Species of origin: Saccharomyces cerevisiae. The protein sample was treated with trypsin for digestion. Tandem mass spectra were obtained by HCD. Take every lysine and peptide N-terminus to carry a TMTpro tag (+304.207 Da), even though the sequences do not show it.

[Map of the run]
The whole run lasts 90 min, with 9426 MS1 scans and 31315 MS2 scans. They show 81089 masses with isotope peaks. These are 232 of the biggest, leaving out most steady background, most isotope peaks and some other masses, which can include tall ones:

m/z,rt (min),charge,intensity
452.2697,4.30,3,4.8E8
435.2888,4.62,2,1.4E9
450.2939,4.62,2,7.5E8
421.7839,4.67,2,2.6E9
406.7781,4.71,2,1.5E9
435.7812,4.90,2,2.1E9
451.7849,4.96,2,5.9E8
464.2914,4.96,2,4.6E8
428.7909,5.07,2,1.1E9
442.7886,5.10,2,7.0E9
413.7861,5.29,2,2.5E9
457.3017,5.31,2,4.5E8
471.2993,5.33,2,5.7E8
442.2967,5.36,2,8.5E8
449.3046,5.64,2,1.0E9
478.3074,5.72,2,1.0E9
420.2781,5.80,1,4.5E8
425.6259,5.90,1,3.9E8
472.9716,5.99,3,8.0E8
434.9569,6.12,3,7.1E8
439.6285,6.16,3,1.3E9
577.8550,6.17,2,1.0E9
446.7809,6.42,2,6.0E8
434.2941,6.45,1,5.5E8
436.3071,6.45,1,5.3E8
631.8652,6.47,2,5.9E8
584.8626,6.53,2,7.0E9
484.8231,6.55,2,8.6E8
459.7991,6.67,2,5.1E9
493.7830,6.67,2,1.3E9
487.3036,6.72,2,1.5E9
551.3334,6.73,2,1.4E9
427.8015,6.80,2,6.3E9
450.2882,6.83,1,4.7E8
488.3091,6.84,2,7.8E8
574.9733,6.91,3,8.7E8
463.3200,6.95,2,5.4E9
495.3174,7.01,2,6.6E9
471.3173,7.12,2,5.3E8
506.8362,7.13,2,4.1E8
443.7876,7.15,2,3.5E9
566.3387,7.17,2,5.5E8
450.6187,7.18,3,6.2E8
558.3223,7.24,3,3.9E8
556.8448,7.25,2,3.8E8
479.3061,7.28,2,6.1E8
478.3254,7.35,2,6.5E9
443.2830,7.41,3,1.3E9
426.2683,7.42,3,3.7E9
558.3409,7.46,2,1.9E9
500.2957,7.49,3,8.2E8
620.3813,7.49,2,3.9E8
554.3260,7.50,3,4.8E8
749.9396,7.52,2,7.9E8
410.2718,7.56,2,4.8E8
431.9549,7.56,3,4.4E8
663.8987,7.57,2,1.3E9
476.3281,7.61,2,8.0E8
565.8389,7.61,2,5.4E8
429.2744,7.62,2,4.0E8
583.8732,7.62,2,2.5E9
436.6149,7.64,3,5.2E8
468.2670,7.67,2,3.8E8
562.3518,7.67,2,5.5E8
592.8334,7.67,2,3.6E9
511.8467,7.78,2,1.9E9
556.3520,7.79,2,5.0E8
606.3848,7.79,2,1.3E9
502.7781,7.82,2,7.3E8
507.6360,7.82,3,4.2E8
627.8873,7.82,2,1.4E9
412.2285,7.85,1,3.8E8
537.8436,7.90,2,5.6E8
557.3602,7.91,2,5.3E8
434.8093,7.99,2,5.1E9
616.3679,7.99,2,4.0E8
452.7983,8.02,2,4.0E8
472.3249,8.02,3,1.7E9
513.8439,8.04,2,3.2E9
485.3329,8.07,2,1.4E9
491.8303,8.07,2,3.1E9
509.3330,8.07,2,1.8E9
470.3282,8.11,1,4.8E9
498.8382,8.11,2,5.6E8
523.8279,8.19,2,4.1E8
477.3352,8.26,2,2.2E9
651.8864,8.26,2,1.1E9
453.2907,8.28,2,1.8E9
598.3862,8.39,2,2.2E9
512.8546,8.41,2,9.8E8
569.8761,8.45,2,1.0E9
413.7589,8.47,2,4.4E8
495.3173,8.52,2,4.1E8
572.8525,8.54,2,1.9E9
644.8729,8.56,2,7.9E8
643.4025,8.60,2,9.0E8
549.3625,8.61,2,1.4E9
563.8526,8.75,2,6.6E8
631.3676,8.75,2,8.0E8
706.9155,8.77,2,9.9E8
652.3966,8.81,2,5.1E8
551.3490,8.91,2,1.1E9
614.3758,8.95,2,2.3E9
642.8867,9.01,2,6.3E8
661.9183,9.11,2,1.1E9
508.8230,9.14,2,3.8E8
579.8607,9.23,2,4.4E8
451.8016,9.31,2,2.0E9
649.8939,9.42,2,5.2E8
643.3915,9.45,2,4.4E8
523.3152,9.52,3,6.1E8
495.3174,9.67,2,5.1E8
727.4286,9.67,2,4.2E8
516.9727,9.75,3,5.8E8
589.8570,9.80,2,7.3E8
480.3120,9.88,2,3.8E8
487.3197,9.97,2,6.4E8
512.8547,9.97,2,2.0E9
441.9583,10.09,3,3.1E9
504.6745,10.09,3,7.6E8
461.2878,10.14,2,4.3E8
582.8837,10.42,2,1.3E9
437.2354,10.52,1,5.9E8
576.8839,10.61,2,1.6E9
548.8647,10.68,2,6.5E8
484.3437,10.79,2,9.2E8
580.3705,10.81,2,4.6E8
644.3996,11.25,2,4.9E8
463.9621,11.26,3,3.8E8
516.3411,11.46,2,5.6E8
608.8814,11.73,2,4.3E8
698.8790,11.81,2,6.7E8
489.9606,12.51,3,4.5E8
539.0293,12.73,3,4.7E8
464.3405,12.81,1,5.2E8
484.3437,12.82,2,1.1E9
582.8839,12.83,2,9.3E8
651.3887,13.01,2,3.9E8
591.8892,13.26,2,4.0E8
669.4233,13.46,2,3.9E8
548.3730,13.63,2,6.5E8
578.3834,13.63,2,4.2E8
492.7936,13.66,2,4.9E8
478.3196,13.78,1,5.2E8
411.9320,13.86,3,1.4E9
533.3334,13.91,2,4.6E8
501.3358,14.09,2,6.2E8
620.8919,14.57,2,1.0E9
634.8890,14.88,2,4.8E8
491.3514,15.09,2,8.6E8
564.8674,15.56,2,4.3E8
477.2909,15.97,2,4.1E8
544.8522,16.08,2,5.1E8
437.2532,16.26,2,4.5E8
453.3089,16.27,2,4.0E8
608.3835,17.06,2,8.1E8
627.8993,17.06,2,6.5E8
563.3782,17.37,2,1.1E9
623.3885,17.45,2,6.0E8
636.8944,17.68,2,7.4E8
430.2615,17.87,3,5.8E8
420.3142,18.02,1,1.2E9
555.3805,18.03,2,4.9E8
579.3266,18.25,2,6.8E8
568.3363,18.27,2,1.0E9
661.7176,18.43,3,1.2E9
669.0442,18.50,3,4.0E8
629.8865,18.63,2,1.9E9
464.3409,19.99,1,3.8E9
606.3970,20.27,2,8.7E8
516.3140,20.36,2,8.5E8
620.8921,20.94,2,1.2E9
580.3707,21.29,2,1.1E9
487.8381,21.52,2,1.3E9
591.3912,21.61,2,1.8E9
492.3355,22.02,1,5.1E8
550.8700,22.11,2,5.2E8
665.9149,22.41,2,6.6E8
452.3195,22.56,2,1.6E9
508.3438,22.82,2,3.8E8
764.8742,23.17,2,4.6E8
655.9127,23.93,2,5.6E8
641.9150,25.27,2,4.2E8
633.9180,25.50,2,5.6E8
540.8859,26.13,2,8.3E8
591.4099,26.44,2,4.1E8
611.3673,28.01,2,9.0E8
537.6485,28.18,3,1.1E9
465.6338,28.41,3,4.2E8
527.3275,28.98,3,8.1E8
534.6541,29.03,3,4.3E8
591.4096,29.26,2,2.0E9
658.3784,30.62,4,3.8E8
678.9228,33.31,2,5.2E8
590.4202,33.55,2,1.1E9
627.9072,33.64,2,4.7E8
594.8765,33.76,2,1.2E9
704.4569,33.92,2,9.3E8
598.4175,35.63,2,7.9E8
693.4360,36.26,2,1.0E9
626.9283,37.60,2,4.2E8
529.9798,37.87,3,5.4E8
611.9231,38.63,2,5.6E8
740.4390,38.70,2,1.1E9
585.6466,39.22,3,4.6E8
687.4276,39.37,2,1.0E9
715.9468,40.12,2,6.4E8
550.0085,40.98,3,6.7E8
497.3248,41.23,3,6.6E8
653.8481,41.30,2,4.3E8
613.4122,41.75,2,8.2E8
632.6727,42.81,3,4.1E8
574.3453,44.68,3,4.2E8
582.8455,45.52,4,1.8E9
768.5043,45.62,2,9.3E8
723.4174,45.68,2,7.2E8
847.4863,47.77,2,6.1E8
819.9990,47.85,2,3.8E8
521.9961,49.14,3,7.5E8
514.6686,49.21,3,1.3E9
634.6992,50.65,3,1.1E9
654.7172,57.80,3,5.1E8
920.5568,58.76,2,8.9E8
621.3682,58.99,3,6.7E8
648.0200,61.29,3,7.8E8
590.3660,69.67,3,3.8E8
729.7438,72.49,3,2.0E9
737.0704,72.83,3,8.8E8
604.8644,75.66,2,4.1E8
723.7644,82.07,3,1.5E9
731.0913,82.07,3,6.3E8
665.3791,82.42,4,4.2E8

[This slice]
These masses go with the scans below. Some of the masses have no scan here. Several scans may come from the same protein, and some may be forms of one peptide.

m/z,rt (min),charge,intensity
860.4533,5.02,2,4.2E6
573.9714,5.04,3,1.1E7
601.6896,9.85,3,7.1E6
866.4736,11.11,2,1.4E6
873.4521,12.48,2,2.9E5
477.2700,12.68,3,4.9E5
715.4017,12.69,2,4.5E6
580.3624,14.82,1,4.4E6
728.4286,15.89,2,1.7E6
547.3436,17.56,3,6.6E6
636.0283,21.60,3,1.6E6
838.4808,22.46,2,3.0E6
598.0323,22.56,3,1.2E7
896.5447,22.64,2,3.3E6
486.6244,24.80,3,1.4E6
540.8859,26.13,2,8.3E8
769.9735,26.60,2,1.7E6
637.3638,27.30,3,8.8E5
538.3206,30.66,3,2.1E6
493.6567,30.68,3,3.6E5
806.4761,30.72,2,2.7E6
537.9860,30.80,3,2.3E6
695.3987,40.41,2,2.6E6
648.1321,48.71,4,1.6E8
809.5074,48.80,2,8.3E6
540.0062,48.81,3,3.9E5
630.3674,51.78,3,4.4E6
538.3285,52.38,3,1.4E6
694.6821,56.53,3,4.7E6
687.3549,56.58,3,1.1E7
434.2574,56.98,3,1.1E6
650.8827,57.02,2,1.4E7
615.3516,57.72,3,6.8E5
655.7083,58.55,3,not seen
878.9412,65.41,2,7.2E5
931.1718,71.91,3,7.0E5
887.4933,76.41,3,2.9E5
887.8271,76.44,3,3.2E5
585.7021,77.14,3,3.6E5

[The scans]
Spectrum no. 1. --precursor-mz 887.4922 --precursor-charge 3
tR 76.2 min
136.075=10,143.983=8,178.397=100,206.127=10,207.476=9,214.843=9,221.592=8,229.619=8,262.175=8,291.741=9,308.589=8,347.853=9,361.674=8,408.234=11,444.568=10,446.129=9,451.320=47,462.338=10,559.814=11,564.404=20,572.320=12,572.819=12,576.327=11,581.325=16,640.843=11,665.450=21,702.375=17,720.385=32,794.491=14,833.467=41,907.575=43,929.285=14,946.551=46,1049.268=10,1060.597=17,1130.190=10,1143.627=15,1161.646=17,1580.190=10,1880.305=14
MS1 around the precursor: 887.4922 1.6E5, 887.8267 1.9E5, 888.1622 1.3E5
Match: GDVGSLLNTYNDTVIETLK
P(correct): 99%
Source protein: Peroxisomal targeting signal receptor (PEX5, P35056)
Labelled peaks: 136.075 imm(Y); 451.320 y1; 564.404 y2; 576.327 b3; 665.450 y3; 702.375 b5-18; 720.385 b5; 794.491 y4; 833.467 b6; 907.575 y5; 946.551 b7; 1060.597 b8; 1143.627 b9-18; 1161.646 b9

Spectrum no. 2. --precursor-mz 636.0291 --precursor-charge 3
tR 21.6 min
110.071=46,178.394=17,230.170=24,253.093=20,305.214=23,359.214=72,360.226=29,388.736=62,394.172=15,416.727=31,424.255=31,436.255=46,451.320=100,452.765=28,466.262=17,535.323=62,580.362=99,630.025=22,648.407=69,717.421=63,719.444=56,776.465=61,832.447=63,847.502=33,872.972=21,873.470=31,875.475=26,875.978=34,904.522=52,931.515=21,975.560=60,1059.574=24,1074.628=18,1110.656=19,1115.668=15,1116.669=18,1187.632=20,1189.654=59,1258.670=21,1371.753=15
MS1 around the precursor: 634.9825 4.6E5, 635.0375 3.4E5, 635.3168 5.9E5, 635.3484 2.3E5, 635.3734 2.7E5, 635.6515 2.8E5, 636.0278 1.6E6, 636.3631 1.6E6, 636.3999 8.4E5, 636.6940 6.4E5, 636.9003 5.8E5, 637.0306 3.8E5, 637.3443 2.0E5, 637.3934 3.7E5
Match: MVLAGAGAVDHEK
P(correct): 99%
Source protein: Mitochondrial-processing peptidase subunit beta (MAS1, P10507)
Labelled peaks: 110.071 imm(H); 253.093 int DH; 305.214 tag ion; 359.214 y3^2; 416.727 y4^2; 436.255 b1; 451.320 y1; 466.262 y5^2; 535.323 b2; 580.362 y2; 630.025 parent-18^3; 648.407 b3; 717.421 y3; 719.444 b4; 776.465 b5; 832.447 y4; 847.502 b6; 904.522 b7; 931.515 y5; 975.560 b8; 1059.574 y7; 1074.628 b9; 1187.632 y9; 1189.654 b10; 1258.670 y10; 1371.753 y11

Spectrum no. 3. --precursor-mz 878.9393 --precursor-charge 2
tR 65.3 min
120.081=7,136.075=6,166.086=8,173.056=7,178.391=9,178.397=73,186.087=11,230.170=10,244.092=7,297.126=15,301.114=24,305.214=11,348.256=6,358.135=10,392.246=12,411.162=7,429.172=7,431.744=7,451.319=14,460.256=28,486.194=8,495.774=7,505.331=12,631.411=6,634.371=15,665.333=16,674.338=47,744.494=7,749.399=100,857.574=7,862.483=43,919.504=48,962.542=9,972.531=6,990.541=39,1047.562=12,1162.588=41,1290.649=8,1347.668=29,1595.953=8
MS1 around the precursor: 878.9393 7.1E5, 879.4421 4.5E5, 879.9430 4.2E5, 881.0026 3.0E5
Match: SLEDLGAGDQGIMF
P(correct): 99%
Source protein: S-adenosylmethionine synthase 2 (SAM2, P19358)
Labelled peaks: 120.081 imm(F); 166.086 y1; 173.056 int GD; 186.087 int QG; 244.092 int DQ; 297.126 y2; 301.114 int GDQ; 305.214 tag ion; 358.135 int GDQG; 392.246 b1; 505.331 b2; 634.371 b3; 749.399 b4; 862.483 b5; 919.504 b6; 962.542 a7; 972.531 b7-18; 990.541 b7; 1047.562 b8; 1162.588 b9; 1290.649 b10; 1347.668 b11

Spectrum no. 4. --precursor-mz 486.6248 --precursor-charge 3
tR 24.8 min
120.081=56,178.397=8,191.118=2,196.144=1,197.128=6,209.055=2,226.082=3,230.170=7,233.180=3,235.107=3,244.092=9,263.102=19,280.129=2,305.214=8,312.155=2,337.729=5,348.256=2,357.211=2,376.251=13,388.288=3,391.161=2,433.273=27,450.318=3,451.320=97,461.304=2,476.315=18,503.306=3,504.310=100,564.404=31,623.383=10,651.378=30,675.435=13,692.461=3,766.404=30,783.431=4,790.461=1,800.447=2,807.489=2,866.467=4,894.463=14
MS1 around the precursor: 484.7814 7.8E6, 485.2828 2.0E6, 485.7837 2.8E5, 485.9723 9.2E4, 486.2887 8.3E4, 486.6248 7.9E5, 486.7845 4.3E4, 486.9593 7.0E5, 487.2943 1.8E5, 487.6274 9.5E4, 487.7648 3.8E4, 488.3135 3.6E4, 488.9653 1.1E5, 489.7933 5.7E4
Match: AGAFDQLK
P(correct): 99%
Source protein: Signal recognition particle subunit SRP54 (SRP54, P20424)
Labelled peaks: 120.081 imm(F); 235.107 int FD-28; 244.092 int DQ; 263.102 int FD; 305.214 tag ion; 348.256 a1; 376.251 b1; 391.161 int FDQ; 433.273 b2; 451.320 y1; 476.315 a3; 504.310 b3; 564.404 y2; 623.383 a4; 651.378 b4; 675.435 y3-17; 692.461 y3; 766.404 b5; 790.461 y4-17; 807.489 y4; 866.467 a6; 894.463 b6

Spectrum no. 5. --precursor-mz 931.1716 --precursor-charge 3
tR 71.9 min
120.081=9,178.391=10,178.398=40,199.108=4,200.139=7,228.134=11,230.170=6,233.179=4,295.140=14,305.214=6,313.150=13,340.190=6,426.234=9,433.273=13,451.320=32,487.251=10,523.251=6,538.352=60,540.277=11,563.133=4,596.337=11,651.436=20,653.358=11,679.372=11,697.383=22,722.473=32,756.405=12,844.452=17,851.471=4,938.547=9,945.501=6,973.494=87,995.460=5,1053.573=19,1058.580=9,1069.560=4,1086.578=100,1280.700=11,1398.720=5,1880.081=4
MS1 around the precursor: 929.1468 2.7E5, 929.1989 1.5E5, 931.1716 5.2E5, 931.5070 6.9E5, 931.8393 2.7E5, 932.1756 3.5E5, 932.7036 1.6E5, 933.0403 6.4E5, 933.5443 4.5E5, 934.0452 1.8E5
Match: QYTFELPTNLNIDSEALSK
P(correct): 99%
Source protein: ATP-dependent helicase FUN30 (FUN30, P31380)
Labelled peaks: 120.081 imm(F); 199.108 int PT; 200.139 int NL-28; 228.134 int NL; 295.140 int PTN-18; 305.214 tag ion; 313.150 int PTN; 426.234 int LPTN; 433.273 b1; 451.320 y1; 487.251 int FELP; 538.352 y2; 540.277 int PTNLN; 596.337 b2; 651.436 y3; 653.358 int PTNLNI; 679.372 b3-18; 697.383 b3; 722.473 y4; 844.452 b4; 938.547 y6; 945.501 a5; 973.494 b5; 1053.573 y7; 1058.580 a6; 1069.560 b6-17; 1086.578 b6; 1280.700 y9; 1398.720 b9

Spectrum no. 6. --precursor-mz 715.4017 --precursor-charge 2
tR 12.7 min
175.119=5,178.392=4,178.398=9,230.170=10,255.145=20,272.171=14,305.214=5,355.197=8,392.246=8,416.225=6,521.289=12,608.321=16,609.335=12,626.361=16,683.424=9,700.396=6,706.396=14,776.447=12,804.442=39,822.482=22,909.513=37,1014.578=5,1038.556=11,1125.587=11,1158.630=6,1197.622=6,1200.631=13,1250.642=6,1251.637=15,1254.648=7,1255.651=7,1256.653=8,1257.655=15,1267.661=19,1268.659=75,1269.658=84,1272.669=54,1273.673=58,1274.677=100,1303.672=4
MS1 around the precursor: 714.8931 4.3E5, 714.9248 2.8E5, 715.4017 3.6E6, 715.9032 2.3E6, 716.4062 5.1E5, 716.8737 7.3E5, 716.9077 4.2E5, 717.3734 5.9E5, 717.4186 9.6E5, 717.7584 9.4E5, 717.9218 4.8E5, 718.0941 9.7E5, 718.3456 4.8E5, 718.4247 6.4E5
Match: SESPVPLGSPR
P(correct): 99%
Source protein: Mitochondrial-processing peptidase subunit beta (MAS1, P10507)
Labelled peaks: 175.119 y1; 255.145 y2-17; 272.171 y2; 305.214 tag ion; 355.197 int PLGS; 392.246 b1; 416.225 y4; 521.289 b2; 608.321 b3; 609.335 y6-17; 626.361 y6; 706.396 parent-18^2; 776.447 a5; 804.442 b5; 822.482 y8; 909.513 y9; 1014.578 b7; 1038.556 y10; 1158.630 b9

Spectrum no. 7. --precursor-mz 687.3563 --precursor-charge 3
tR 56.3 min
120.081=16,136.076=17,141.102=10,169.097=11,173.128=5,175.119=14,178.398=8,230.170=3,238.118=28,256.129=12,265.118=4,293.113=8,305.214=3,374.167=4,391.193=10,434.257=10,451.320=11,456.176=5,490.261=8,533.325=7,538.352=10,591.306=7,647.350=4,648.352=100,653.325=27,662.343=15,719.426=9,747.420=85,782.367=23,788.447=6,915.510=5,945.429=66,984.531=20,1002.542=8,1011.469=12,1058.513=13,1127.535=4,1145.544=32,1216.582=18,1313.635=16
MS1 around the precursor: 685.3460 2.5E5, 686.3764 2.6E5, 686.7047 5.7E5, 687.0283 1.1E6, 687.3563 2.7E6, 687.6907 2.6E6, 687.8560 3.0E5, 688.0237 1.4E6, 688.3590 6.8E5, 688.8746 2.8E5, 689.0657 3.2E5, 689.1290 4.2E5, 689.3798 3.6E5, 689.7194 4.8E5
Match: EVDVPASIYEYVSER
P(correct): 99%
Source protein: Protein SCP160 (SCP160, P06105)
Labelled peaks: 136.076 imm(Y); 141.102 int PA-28; 169.097 int PA; 175.119 y1; 238.118 int PAS-18; 256.129 int PAS; 265.118 int YE-28; 293.113 int YE; 305.214 tag ion; 374.167 y3-17; 391.193 y3; 434.257 b1; 456.176 int YEY; 490.261 y4; 533.325 b2; 648.352 b3; 653.325 y5; 719.426 a4; 747.420 b4; 782.367 y6; 915.510 b6; 945.429 y7; 984.531 b7-18; 1002.542 b7; 1058.513 y8; 1127.535 y9-18; 1145.544 y9; 1216.582 y10; 1313.635 y11

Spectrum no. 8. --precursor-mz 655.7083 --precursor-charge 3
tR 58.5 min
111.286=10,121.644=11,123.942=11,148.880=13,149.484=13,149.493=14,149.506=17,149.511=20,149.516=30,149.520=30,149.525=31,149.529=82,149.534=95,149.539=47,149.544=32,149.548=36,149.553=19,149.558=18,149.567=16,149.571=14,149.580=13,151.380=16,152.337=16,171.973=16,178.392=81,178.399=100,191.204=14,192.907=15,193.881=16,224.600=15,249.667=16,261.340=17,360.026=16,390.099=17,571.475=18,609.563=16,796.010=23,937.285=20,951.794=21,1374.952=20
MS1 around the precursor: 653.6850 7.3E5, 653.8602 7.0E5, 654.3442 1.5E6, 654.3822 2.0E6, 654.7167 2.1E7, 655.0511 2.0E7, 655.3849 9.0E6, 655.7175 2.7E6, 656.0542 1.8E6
Match: unidentified

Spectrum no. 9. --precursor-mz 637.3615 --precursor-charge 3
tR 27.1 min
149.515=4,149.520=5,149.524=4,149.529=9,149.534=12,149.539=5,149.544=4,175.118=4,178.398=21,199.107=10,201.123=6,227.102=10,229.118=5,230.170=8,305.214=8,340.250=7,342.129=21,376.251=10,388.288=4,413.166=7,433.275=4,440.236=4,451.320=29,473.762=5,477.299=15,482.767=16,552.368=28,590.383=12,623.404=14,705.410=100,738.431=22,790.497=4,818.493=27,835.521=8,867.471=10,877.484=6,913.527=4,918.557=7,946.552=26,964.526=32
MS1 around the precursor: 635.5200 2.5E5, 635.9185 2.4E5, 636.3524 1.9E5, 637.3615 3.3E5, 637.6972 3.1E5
Match: ATIDLQPEDATK
P(correct): 99%
Source protein: Protein arginine N-methyltransferase SFM1 (SFM1, Q12314)
Labelled peaks: 199.107 int PE-28; 201.123 int ID-28; 227.102 int PE; 229.118 int ID; 305.214 tag ion; 342.129 int PED; 376.251 b1; 413.166 int PEDA; 451.320 y1; 473.762 y6-18^2; 477.299 b2; 482.767 y6^2; 552.368 y2; 590.383 b3; 623.404 y3; 705.410 b4; 738.431 y4; 790.497 a5; 818.493 b5; 867.471 y5; 918.557 a6; 946.552 b6; 964.526 y6

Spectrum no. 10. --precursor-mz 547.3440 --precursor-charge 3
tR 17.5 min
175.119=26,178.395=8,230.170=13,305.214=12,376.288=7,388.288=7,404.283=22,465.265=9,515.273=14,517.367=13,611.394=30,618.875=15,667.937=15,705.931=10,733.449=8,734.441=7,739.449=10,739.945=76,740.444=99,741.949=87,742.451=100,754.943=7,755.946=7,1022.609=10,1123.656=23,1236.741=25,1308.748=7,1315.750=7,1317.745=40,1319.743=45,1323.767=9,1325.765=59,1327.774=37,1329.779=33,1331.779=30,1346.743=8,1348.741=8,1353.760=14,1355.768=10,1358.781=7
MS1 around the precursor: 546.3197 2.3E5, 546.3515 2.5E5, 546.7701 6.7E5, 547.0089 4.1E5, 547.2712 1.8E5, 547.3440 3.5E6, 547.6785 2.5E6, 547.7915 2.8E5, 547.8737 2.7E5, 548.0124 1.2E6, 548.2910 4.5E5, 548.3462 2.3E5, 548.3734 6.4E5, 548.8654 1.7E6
Match: VITGNKIMR
P(correct): 99%
Source protein: Small ribosomal subunit protein uS15 (RPS13, P05756)
Labelled peaks: 175.119 y1; 305.214 tag ion; 376.288 a1; 404.283 b1; 517.367 b2; 611.394 b6^2; 618.875 y8^2; 667.937 b7^2; 733.449 b8^2; 1022.609 y6; 1123.656 y7; 1236.741 y8

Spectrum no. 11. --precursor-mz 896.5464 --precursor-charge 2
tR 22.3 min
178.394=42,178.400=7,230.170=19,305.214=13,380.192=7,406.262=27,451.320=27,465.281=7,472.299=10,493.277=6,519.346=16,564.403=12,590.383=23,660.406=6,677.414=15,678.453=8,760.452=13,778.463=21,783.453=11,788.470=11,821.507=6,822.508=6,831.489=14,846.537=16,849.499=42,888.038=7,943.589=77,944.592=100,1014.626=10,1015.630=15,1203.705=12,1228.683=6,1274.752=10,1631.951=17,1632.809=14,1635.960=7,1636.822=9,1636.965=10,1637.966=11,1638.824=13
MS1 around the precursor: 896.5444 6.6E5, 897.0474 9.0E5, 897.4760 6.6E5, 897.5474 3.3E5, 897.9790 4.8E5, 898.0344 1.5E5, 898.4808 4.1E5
Match: TIASTAPPANIK
P(correct): 99%
Source protein: Protein PBP4 (PBP4, Q07362)
Labelled peaks: 305.214 tag ion; 380.192 int PPAN; 406.262 b1; 451.320 y1; 472.299 y6^2; 493.277 int PPANI; 519.346 b2; 564.403 y2; 590.383 b3; 677.414 b4; 678.453 y3; 760.452 b5-18; 778.463 b5; 821.507 a6; 822.508 a6+i; 831.489 b6-18; 846.537 y5; 849.499 b6; 888.038 parent-17^2; 943.589 y6; 1014.626 y7; 1228.683 b10

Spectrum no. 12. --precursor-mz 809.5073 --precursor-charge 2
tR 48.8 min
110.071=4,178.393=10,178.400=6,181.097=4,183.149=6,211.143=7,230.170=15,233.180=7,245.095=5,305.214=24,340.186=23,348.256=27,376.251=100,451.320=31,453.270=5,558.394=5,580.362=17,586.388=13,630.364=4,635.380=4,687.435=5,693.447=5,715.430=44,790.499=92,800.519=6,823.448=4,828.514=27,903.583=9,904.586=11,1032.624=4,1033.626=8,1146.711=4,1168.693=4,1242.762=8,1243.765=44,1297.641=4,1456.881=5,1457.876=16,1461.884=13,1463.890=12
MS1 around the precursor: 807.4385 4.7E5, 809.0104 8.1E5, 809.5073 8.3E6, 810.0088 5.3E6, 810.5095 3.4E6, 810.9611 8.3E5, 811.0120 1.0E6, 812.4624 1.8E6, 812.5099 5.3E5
Match: APIEIPLEK
P(correct): 99%
Source protein: Protein SCP160 (SCP160, P06105)
Labelled peaks: 183.149 int PI-28; 211.143 int PI; 305.214 tag ion; 340.186 int PIE; 348.256 a1; 376.251 b1; 451.320 y1; 453.270 int PIEI; 558.394 a3; 580.362 y2; 586.388 b3; 687.435 a4; 693.447 y3; 715.430 b4; 790.499 y4; 800.519 a5; 828.514 b5; 903.583 y5; 1032.624 y6; 1242.762 y8

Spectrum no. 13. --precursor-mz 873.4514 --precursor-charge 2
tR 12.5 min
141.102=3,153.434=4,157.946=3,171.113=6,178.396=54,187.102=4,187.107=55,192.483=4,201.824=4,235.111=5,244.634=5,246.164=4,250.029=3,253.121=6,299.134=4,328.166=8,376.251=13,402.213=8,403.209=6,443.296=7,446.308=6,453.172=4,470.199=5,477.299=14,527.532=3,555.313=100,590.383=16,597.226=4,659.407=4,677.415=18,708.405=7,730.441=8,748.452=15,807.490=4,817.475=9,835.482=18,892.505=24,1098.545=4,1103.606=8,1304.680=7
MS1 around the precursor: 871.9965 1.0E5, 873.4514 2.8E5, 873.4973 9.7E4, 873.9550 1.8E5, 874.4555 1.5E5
Match: ATLSASGPNSNGPTPA
P(correct): 99%
Source protein: Protein PBP4 (PBP4, Q07362)
Labelled peaks: 187.107 y2; 299.134 int PNS; 376.251 b1; 470.199 int PNSNG; 477.299 b2; 590.383 b3; 659.407 b4-18; 677.415 b4; 730.441 b5-18; 748.452 b5; 807.490 a6; 817.475 b6-18; 835.482 b6; 892.505 b7; 1103.606 b9; 1304.680 b11

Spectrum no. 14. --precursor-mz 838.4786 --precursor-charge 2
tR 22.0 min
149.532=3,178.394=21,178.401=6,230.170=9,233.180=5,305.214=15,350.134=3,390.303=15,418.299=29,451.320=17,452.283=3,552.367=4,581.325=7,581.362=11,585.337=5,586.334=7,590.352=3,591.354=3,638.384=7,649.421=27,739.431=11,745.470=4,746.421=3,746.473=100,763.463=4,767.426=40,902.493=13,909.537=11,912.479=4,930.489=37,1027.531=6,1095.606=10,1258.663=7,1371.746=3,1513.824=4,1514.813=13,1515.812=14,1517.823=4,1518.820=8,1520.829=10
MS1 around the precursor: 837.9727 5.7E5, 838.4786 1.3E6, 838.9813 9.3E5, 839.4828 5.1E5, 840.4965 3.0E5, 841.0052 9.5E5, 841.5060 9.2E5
Match: IYGEYPPTK
P(correct): 99%
Source protein: Proteasome subunit alpha type-2 (PRE8, P23639)
Labelled peaks: 305.214 tag ion; 350.134 int YGE; 390.303 a1; 418.299 b1; 451.320 y1; 552.367 y2; 581.362 b2; 638.384 b3; 649.421 y3; 739.431 a4; 746.473 y4; 767.426 b4; 902.493 a5; 909.537 y5; 912.479 b5-18; 930.489 b5; 1095.606 y7; 1258.663 y8

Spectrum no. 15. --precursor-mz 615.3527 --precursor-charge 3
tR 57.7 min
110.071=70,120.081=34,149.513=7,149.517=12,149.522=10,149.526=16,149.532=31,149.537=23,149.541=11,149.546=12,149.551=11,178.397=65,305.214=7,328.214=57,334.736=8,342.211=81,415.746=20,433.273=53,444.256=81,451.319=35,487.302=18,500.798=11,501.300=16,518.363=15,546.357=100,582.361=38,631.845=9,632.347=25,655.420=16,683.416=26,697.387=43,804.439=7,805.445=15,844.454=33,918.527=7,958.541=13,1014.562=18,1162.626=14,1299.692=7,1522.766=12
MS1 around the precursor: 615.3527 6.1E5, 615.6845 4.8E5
Match: QLHFGLFDMK
P(correct): 99%
Source protein: Saccharolysin (PRD1, P25375)
Labelled peaks: 110.071 imm(H); 120.081 imm(F); 305.214 tag ion; 342.211 b3^2; 415.746 b4^2; 433.273 b1; 444.256 b5^2; 451.319 y1; 500.798 b6^2; 518.363 a2; 546.357 b2; 582.361 y2; 631.845 b8^2; 655.420 a3; 683.416 b3; 697.387 y3; 844.454 y4; 1014.562 y6

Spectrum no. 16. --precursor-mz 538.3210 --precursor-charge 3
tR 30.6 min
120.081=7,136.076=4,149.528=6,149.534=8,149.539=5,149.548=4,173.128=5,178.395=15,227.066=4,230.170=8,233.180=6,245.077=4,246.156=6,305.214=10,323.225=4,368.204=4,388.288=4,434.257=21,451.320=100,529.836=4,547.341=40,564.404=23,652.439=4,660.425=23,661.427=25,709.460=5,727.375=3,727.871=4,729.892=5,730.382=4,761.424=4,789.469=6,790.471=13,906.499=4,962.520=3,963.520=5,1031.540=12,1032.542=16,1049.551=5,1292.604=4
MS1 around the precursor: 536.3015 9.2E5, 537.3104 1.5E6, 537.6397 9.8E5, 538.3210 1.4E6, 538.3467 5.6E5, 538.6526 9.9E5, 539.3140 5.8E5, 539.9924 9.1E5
Match: ELLEDGSIK at M+1
P(correct): 99%
Source protein: D-arabinose dehydrogenase [NAD(P)+] heavy chain (ARA1, P38115)
Labelled peaks: 227.066 int ED-18; 245.077 int ED; 305.214 tag ion; 434.257 b1; 451.320 y1; 547.341 b2; 564.404 y2; 660.425 b3; 661.427 b3+i; 789.469 b4; 790.471 b4+i

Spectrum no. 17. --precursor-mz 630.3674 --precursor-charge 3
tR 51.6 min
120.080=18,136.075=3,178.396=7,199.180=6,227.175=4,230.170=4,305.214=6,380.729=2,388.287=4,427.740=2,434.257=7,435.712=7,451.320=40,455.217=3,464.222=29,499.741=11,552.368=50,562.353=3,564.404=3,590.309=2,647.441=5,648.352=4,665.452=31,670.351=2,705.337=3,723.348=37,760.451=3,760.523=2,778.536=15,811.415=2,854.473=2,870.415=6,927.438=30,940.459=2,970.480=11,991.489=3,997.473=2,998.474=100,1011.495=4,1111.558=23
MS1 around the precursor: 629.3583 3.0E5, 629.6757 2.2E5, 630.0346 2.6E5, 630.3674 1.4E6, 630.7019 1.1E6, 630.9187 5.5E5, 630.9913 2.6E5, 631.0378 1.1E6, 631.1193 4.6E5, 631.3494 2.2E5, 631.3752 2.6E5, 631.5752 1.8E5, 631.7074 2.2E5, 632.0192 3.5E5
Match: ESSDFGAIILTK
P(correct): 99%
Source protein: Signal recognition particle subunit SRP54 (SRP54, P20424)
Labelled peaks: 120.080 imm(F); 199.180 int II-28; 227.175 int II; 305.214 tag ion; 434.257 b1; 451.320 y1; 552.368 y2; 590.309 b3-18; 647.441 y3-18; 665.452 y3; 705.337 b4-18; 723.348 b4; 760.523 y4-18; 778.536 y4; 870.415 b5; 927.438 b6; 970.480 a7; 998.474 b7; 1111.558 b8

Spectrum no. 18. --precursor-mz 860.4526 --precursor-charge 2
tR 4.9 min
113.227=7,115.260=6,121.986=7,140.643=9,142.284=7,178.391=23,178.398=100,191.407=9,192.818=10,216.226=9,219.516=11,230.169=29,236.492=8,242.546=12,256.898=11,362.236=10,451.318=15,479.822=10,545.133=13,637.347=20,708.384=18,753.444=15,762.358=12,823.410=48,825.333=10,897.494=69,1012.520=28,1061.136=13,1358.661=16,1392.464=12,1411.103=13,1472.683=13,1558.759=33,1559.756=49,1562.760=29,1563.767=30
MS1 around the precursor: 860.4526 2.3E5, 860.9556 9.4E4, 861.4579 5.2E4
Match: GSSTAN(+0.98)GSSTNK
P(correct): 99%
Source protein: Protein PBP4 (PBP4, Q07362)
Labelled peaks: 362.236 b1; 451.318 y1; 637.347 b4; 708.384 b5; 753.444 y4; 823.410 b6; 897.494 y6; 1012.520 y7; 1358.661 y11

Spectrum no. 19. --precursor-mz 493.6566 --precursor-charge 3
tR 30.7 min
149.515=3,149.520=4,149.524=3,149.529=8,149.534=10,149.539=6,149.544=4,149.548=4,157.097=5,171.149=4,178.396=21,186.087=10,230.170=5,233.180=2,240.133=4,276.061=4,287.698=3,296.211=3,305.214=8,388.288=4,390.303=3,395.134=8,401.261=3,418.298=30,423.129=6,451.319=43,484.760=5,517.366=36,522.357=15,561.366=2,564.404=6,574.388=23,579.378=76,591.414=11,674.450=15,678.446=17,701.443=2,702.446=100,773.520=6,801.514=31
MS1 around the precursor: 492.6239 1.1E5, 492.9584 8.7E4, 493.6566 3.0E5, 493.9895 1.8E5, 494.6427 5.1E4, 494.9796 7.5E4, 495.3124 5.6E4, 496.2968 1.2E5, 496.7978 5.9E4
Match: LVGQVVGAK
P(correct): 99%
Source protein: Eukaryotic translation initiation factor 2 subunit gamma (GCD11, P32481)
Labelled peaks: 157.097 int VG; 186.087 int GQ; 305.214 tag ion; 390.303 a1; 418.298 b1; 451.319 y1; 517.366 b2; 522.357 y2; 561.366 y3-18; 574.388 b3; 579.378 y3; 674.450 a4; 678.446 y4; 702.446 b4; 773.520 a5; 801.514 b5

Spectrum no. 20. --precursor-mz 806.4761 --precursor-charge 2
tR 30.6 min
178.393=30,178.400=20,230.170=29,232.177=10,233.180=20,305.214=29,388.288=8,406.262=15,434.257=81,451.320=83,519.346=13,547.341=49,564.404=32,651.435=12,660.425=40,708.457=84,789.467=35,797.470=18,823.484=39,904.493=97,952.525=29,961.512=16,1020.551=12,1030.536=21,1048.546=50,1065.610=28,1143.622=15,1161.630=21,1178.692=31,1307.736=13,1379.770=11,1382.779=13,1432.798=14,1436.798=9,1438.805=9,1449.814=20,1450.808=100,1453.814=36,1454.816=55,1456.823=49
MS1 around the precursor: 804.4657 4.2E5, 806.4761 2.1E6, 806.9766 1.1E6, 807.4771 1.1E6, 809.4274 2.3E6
Match: ELLEDGSIK
P(correct): 99%
Source protein: D-arabinose dehydrogenase [NAD(P)+] heavy chain (ARA1, P38115)
Labelled peaks: 305.214 tag ion; 406.262 a1; 434.257 b1; 451.320 y1; 519.346 a2; 547.341 b2; 564.404 y2; 651.435 y3; 660.425 b3; 708.457 y4; 789.467 b4; 797.470 parent-18^2; 823.484 y5; 904.493 b5; 952.525 y6; 961.512 b6; 1020.551 a7; 1030.536 b7-18; 1048.546 b7; 1065.610 y7; 1143.622 b8-18; 1161.630 b8; 1178.692 y8

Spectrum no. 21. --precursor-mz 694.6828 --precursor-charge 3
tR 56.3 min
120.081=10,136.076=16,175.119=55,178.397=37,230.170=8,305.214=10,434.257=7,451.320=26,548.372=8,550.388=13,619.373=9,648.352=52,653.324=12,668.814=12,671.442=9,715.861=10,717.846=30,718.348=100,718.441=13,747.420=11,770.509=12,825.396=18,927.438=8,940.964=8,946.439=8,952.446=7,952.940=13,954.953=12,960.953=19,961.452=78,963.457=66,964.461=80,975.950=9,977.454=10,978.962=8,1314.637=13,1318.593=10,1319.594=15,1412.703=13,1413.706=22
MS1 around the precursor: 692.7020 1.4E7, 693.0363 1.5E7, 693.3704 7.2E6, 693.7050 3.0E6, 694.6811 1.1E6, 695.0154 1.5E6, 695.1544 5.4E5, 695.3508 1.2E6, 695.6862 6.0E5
Match: no reliable match

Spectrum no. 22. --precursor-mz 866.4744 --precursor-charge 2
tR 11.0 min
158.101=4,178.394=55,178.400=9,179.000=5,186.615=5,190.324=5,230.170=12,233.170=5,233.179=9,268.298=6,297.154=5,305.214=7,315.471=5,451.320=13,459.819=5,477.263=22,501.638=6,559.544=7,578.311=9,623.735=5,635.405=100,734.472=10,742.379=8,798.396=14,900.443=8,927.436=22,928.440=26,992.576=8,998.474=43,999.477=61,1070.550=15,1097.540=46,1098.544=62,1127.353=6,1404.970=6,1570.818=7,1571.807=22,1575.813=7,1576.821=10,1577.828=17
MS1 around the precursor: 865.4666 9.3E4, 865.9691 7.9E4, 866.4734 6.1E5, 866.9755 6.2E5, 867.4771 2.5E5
Match: GDTYGEAVPSK
P(correct): 99%
Source protein: Probable family 17 glucosidase SCW10 (SCW10, Q04951)
Labelled peaks: 305.214 tag ion; 451.320 y1; 477.263 b2; 578.311 b3; 635.405 y3; 734.472 y4; 798.396 b5; 927.436 b6; 998.474 b7; 1097.540 b8; 1098.544 b8+i

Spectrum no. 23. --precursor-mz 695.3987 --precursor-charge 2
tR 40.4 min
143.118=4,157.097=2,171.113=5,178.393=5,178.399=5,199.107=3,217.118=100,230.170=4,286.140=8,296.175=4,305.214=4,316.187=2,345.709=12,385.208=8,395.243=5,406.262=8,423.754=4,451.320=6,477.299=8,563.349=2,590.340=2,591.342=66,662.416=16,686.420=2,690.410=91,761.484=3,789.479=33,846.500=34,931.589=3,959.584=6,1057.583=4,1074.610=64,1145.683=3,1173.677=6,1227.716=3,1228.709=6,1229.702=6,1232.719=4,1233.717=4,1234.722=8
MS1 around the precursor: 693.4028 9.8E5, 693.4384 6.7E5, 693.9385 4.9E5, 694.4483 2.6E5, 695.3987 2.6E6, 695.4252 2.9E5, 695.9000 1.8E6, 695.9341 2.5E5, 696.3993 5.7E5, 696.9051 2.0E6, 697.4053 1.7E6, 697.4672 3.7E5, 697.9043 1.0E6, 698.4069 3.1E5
Match: TANVVGLDVPT
P(correct): 99%
Source protein: ATP synthase assembly factor FMC1, mitochondrial (FMC1, P40491)
Labelled peaks: 143.118 int GL-28; 157.097 int VG; 171.113 int GL; 199.107 y2-18; 217.118 y2; 286.140 int GLD; 305.214 tag ion; 316.187 y3; 385.208 int VGLD; 406.262 b1; 477.299 b2; 563.349 a3; 591.342 b3; 662.416 a4; 690.410 b4; 761.484 a5; 789.479 b5; 846.500 b6; 931.589 a7; 959.584 b7; 1057.583 b8-17; 1074.610 b8; 1145.683 a9; 1173.677 b9

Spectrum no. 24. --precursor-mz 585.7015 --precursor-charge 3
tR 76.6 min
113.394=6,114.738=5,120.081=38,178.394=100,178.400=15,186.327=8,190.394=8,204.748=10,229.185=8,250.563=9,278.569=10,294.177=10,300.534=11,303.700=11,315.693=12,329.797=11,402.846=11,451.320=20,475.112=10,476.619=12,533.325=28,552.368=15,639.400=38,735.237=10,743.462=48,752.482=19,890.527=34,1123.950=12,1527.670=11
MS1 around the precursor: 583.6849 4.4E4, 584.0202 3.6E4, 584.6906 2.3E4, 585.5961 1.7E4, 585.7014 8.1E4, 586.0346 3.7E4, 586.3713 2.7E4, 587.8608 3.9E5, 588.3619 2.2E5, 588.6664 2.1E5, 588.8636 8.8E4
Match: DIPIFILSTK
P(correct): 99%
Source protein: ATP-dependent helicase FUN30 (FUN30, P31380)
Labelled peaks: 120.081 imm(F); 451.320 y1; 533.325 b2; 552.368 y2; 639.400 y3; 743.462 b4; 752.482 y4; 890.527 b5

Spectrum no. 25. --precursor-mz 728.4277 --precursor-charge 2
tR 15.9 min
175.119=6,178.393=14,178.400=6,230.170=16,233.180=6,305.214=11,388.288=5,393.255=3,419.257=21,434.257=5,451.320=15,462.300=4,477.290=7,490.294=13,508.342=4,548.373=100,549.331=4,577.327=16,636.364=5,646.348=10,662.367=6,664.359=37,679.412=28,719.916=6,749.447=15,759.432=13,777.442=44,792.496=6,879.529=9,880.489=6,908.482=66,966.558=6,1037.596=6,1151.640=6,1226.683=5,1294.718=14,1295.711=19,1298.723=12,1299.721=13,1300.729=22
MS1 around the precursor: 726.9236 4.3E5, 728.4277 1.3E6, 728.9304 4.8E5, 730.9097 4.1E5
Match: NASSIMPK
P(correct): 99%
Source protein: U3 small nucleolar RNA-associated protein 11 (UTP11, P34247)
Labelled peaks: 305.214 tag ion; 419.257 b1; 451.320 y1; 462.300 a2; 490.294 b2; 548.373 y2; 549.331 a3; 577.327 b3; 636.364 a4; 646.348 b4-18; 664.359 b4; 679.412 y3; 719.916 parent-17^2; 749.447 a5; 759.432 b5-18; 777.442 b5; 792.496 y4; 879.529 y5; 880.489 a6; 908.482 b6; 966.558 y6; 1037.596 y7

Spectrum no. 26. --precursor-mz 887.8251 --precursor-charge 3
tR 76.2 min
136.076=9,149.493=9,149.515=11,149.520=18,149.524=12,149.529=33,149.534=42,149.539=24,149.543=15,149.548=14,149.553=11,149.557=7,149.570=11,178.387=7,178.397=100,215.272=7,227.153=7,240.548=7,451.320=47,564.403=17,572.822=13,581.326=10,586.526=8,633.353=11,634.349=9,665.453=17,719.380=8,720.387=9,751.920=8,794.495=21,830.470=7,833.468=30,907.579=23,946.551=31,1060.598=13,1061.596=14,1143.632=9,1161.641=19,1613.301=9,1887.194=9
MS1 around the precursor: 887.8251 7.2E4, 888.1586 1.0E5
Match: GDVGSLLNTYNDTVIETLK at M+1
P(correct): 95%
Source protein: Peroxisomal targeting signal receptor (PEX5, P35056)
Labelled peaks: 136.076 imm(Y); 451.320 y1; 564.403 y2; 633.353 b4; 665.453 y3; 720.387 b5; 794.495 y4; 833.468 b6; 907.579 y5; 946.551 b7; 1060.598 b8; 1061.596 b8+i; 1143.632 b9-18; 1161.641 b9

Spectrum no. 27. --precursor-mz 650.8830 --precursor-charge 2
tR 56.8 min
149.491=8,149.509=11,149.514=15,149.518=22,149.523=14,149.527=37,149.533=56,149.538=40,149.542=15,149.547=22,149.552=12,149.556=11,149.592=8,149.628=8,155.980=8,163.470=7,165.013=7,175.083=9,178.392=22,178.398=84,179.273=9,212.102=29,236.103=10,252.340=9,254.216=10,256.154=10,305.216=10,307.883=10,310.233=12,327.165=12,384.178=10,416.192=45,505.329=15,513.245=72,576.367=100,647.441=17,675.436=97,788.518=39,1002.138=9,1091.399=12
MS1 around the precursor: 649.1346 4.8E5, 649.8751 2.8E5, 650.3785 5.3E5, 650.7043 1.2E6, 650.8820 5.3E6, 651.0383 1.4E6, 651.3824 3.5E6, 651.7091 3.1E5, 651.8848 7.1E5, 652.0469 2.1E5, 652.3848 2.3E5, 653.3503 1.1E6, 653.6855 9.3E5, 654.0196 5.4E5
Match: TVAVLPPNW
P(correct): 98%
Source protein: Small ribosomal subunit protein uS15 (RPS13, P05756)
Labelled peaks: 305.216 tag ion; 416.192 y3; 505.329 b2; 513.245 y4; 576.367 b3; 647.441 a4; 675.436 b4; 788.518 b5

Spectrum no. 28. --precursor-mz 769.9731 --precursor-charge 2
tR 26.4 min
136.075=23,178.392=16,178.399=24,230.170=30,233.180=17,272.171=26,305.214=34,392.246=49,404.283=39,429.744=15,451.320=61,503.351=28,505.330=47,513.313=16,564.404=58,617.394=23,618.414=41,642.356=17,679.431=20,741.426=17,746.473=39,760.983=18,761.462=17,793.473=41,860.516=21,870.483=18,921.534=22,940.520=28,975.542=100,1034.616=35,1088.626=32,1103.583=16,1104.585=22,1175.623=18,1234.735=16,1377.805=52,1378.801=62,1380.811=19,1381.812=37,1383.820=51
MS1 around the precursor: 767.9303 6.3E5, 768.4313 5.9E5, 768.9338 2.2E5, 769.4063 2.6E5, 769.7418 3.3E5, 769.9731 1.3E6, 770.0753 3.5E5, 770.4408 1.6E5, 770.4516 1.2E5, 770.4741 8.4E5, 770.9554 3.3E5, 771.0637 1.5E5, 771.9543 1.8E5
Match: SILQNDIK
P(correct): 99%
Source protein: ATP synthase assembly factor FMC1, mitochondrial (FMC1, P40491)
Labelled peaks: 305.214 tag ion; 392.246 b1; 451.320 y1; 505.330 b2; 564.404 y2; 618.414 b3; 679.431 y3; 746.473 b4; 761.462 parent-17^2; 793.473 y4; 860.516 b5; 921.534 y5; 975.542 b6; 1034.616 y6; 1088.626 b7

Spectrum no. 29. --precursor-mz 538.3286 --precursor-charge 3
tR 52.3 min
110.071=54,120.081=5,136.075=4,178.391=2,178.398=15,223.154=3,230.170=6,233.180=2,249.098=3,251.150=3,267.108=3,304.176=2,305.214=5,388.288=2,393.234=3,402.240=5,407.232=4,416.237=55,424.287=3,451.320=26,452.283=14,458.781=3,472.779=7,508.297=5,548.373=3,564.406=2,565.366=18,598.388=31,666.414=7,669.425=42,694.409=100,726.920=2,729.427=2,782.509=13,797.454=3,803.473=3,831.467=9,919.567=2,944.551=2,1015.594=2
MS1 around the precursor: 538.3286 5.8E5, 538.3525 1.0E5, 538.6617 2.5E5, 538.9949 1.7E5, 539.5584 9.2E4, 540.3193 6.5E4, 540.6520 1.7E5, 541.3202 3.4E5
Match: FLEHLAFK
P(correct): 99%
Source protein: Mitochondrial-processing peptidase subunit beta (MAS1, P10507)
Labelled peaks: 110.071 imm(H); 120.081 imm(F); 223.154 int HL-28; 249.098 int EH-18; 251.150 int HL; 267.108 int EH; 305.214 tag ion; 407.232 b4-18^2; 416.237 b4^2; 424.287 a1; 451.320 y1; 452.283 b1; 472.779 b5^2; 508.297 b6^2; 565.366 b2; 598.388 y2; 666.414 a3; 669.425 y3; 694.409 b3; 782.509 y4; 803.473 a4; 831.467 b4; 919.567 y5; 944.551 b5; 1015.594 b6

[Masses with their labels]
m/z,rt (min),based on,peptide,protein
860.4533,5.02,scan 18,GSSTAN(+0.98)GSSTNK,PBP4
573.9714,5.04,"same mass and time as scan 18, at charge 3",GSSTAN(+0.98)GSSTNK,PBP4
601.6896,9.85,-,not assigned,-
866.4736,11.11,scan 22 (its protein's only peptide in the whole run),GDTYGEAVPSK,SCW10 (rests on one peptide)
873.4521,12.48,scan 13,ATLSASGPNSNGPTPA,PBP4
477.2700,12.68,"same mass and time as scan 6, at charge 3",SESPVPLGSPR,MAS1
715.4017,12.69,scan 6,SESPVPLGSPR,MAS1
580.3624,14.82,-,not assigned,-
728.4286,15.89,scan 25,NASSIMPK,UTP11
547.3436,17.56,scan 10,VITGNKIMR,RPS13
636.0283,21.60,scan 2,MVLAGAGAVDHEK,MAS1
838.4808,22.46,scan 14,IYGEYPPTK,PRE8
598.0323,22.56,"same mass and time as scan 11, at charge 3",TIASTAPPANIK,PBP4
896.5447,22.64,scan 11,TIASTAPPANIK,PBP4
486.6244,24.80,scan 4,AGAFDQLK,SRP54
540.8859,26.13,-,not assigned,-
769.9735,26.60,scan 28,SILQNDIK,FMC1
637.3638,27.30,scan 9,ATIDLQPEDATK,SFM1
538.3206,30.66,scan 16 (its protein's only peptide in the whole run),ELLEDGSIK at M+1,ARA1 (rests on one peptide)
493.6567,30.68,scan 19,LVGQVVGAK,GCD11
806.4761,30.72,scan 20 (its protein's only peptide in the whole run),ELLEDGSIK,ARA1 (rests on one peptide)
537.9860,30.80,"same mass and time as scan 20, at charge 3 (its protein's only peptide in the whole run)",ELLEDGSIK,ARA1 (rests on one peptide)
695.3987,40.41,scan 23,TANVVGLDVPT,FMC1
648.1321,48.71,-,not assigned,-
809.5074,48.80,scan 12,APIEIPLEK,SCP160
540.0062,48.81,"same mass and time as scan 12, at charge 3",APIEIPLEK,SCP160
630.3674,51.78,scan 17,ESSDFGAIILTK,SRP54
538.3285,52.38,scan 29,FLEHLAFK,MAS1
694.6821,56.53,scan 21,not assigned,-
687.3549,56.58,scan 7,EVDVPASIYEYVSER,SCP160
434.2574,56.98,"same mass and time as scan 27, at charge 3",TVAVLPPNW,RPS13
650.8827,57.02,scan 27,TVAVLPPNW,RPS13
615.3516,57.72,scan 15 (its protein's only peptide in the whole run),QLHFGLFDMK,PRD1 (rests on one peptide)
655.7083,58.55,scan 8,not assigned,-
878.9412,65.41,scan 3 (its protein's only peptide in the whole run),SLEDLGAGDQGIMF,SAM2 (rests on one peptide)
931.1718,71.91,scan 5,QYTFELPTNLNIDSEALSK,FUN30
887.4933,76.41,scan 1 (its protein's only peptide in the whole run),GDVGSLLNTYNDTVIETLK,PEX5 (rests on one peptide)
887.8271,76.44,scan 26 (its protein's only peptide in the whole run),GDVGSLLNTYNDTVIETLK at M+1,PEX5 (rests on one peptide)
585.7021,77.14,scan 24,DIPIFILSTK,FUN30

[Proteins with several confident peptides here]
- Scans 2, 6 and 29: 3 peptides of Mitochondrial-processing peptidase subunit beta (MAS1, P10507). These scans cover residues 71-78, 208-220 and 235-245 of its 462 residues.
- Scans 4 and 17: 2 peptides of Signal recognition particle subunit SRP54 (SRP54, P20424). These scans cover residues 150-157 and 246-257 of its 541 residues.
- Scans 5 and 24: 2 peptides of ATP-dependent helicase FUN30 (FUN30, P31380). These scans cover residues 182-200 and 1017-1026 of its 1131 residues.
- Scans 7 and 12: 2 peptides of Protein SCP160 (SCP160, P06105). These scans cover residues 1013-1027 and 1057-1065 of its 1222 residues.
- Scans 10 and 27: 2 peptides of Small ribosomal subunit protein uS15 (RPS13, P05756). These scans cover residues 65-73 and 131-139 of its 151 residues.
- Scans 11, 13 and 18: 3 peptides of Protein PBP4 (PBP4, Q07362). These scans cover residues 19-34 and 80-103 of its 185 residues.
- Scans 23 and 28: 2 peptides of ATP synthase assembly factor FMC1, mitochondrial (FMC1, P40491). These scans cover residues 85-92 and 145-155 of its 155 residues.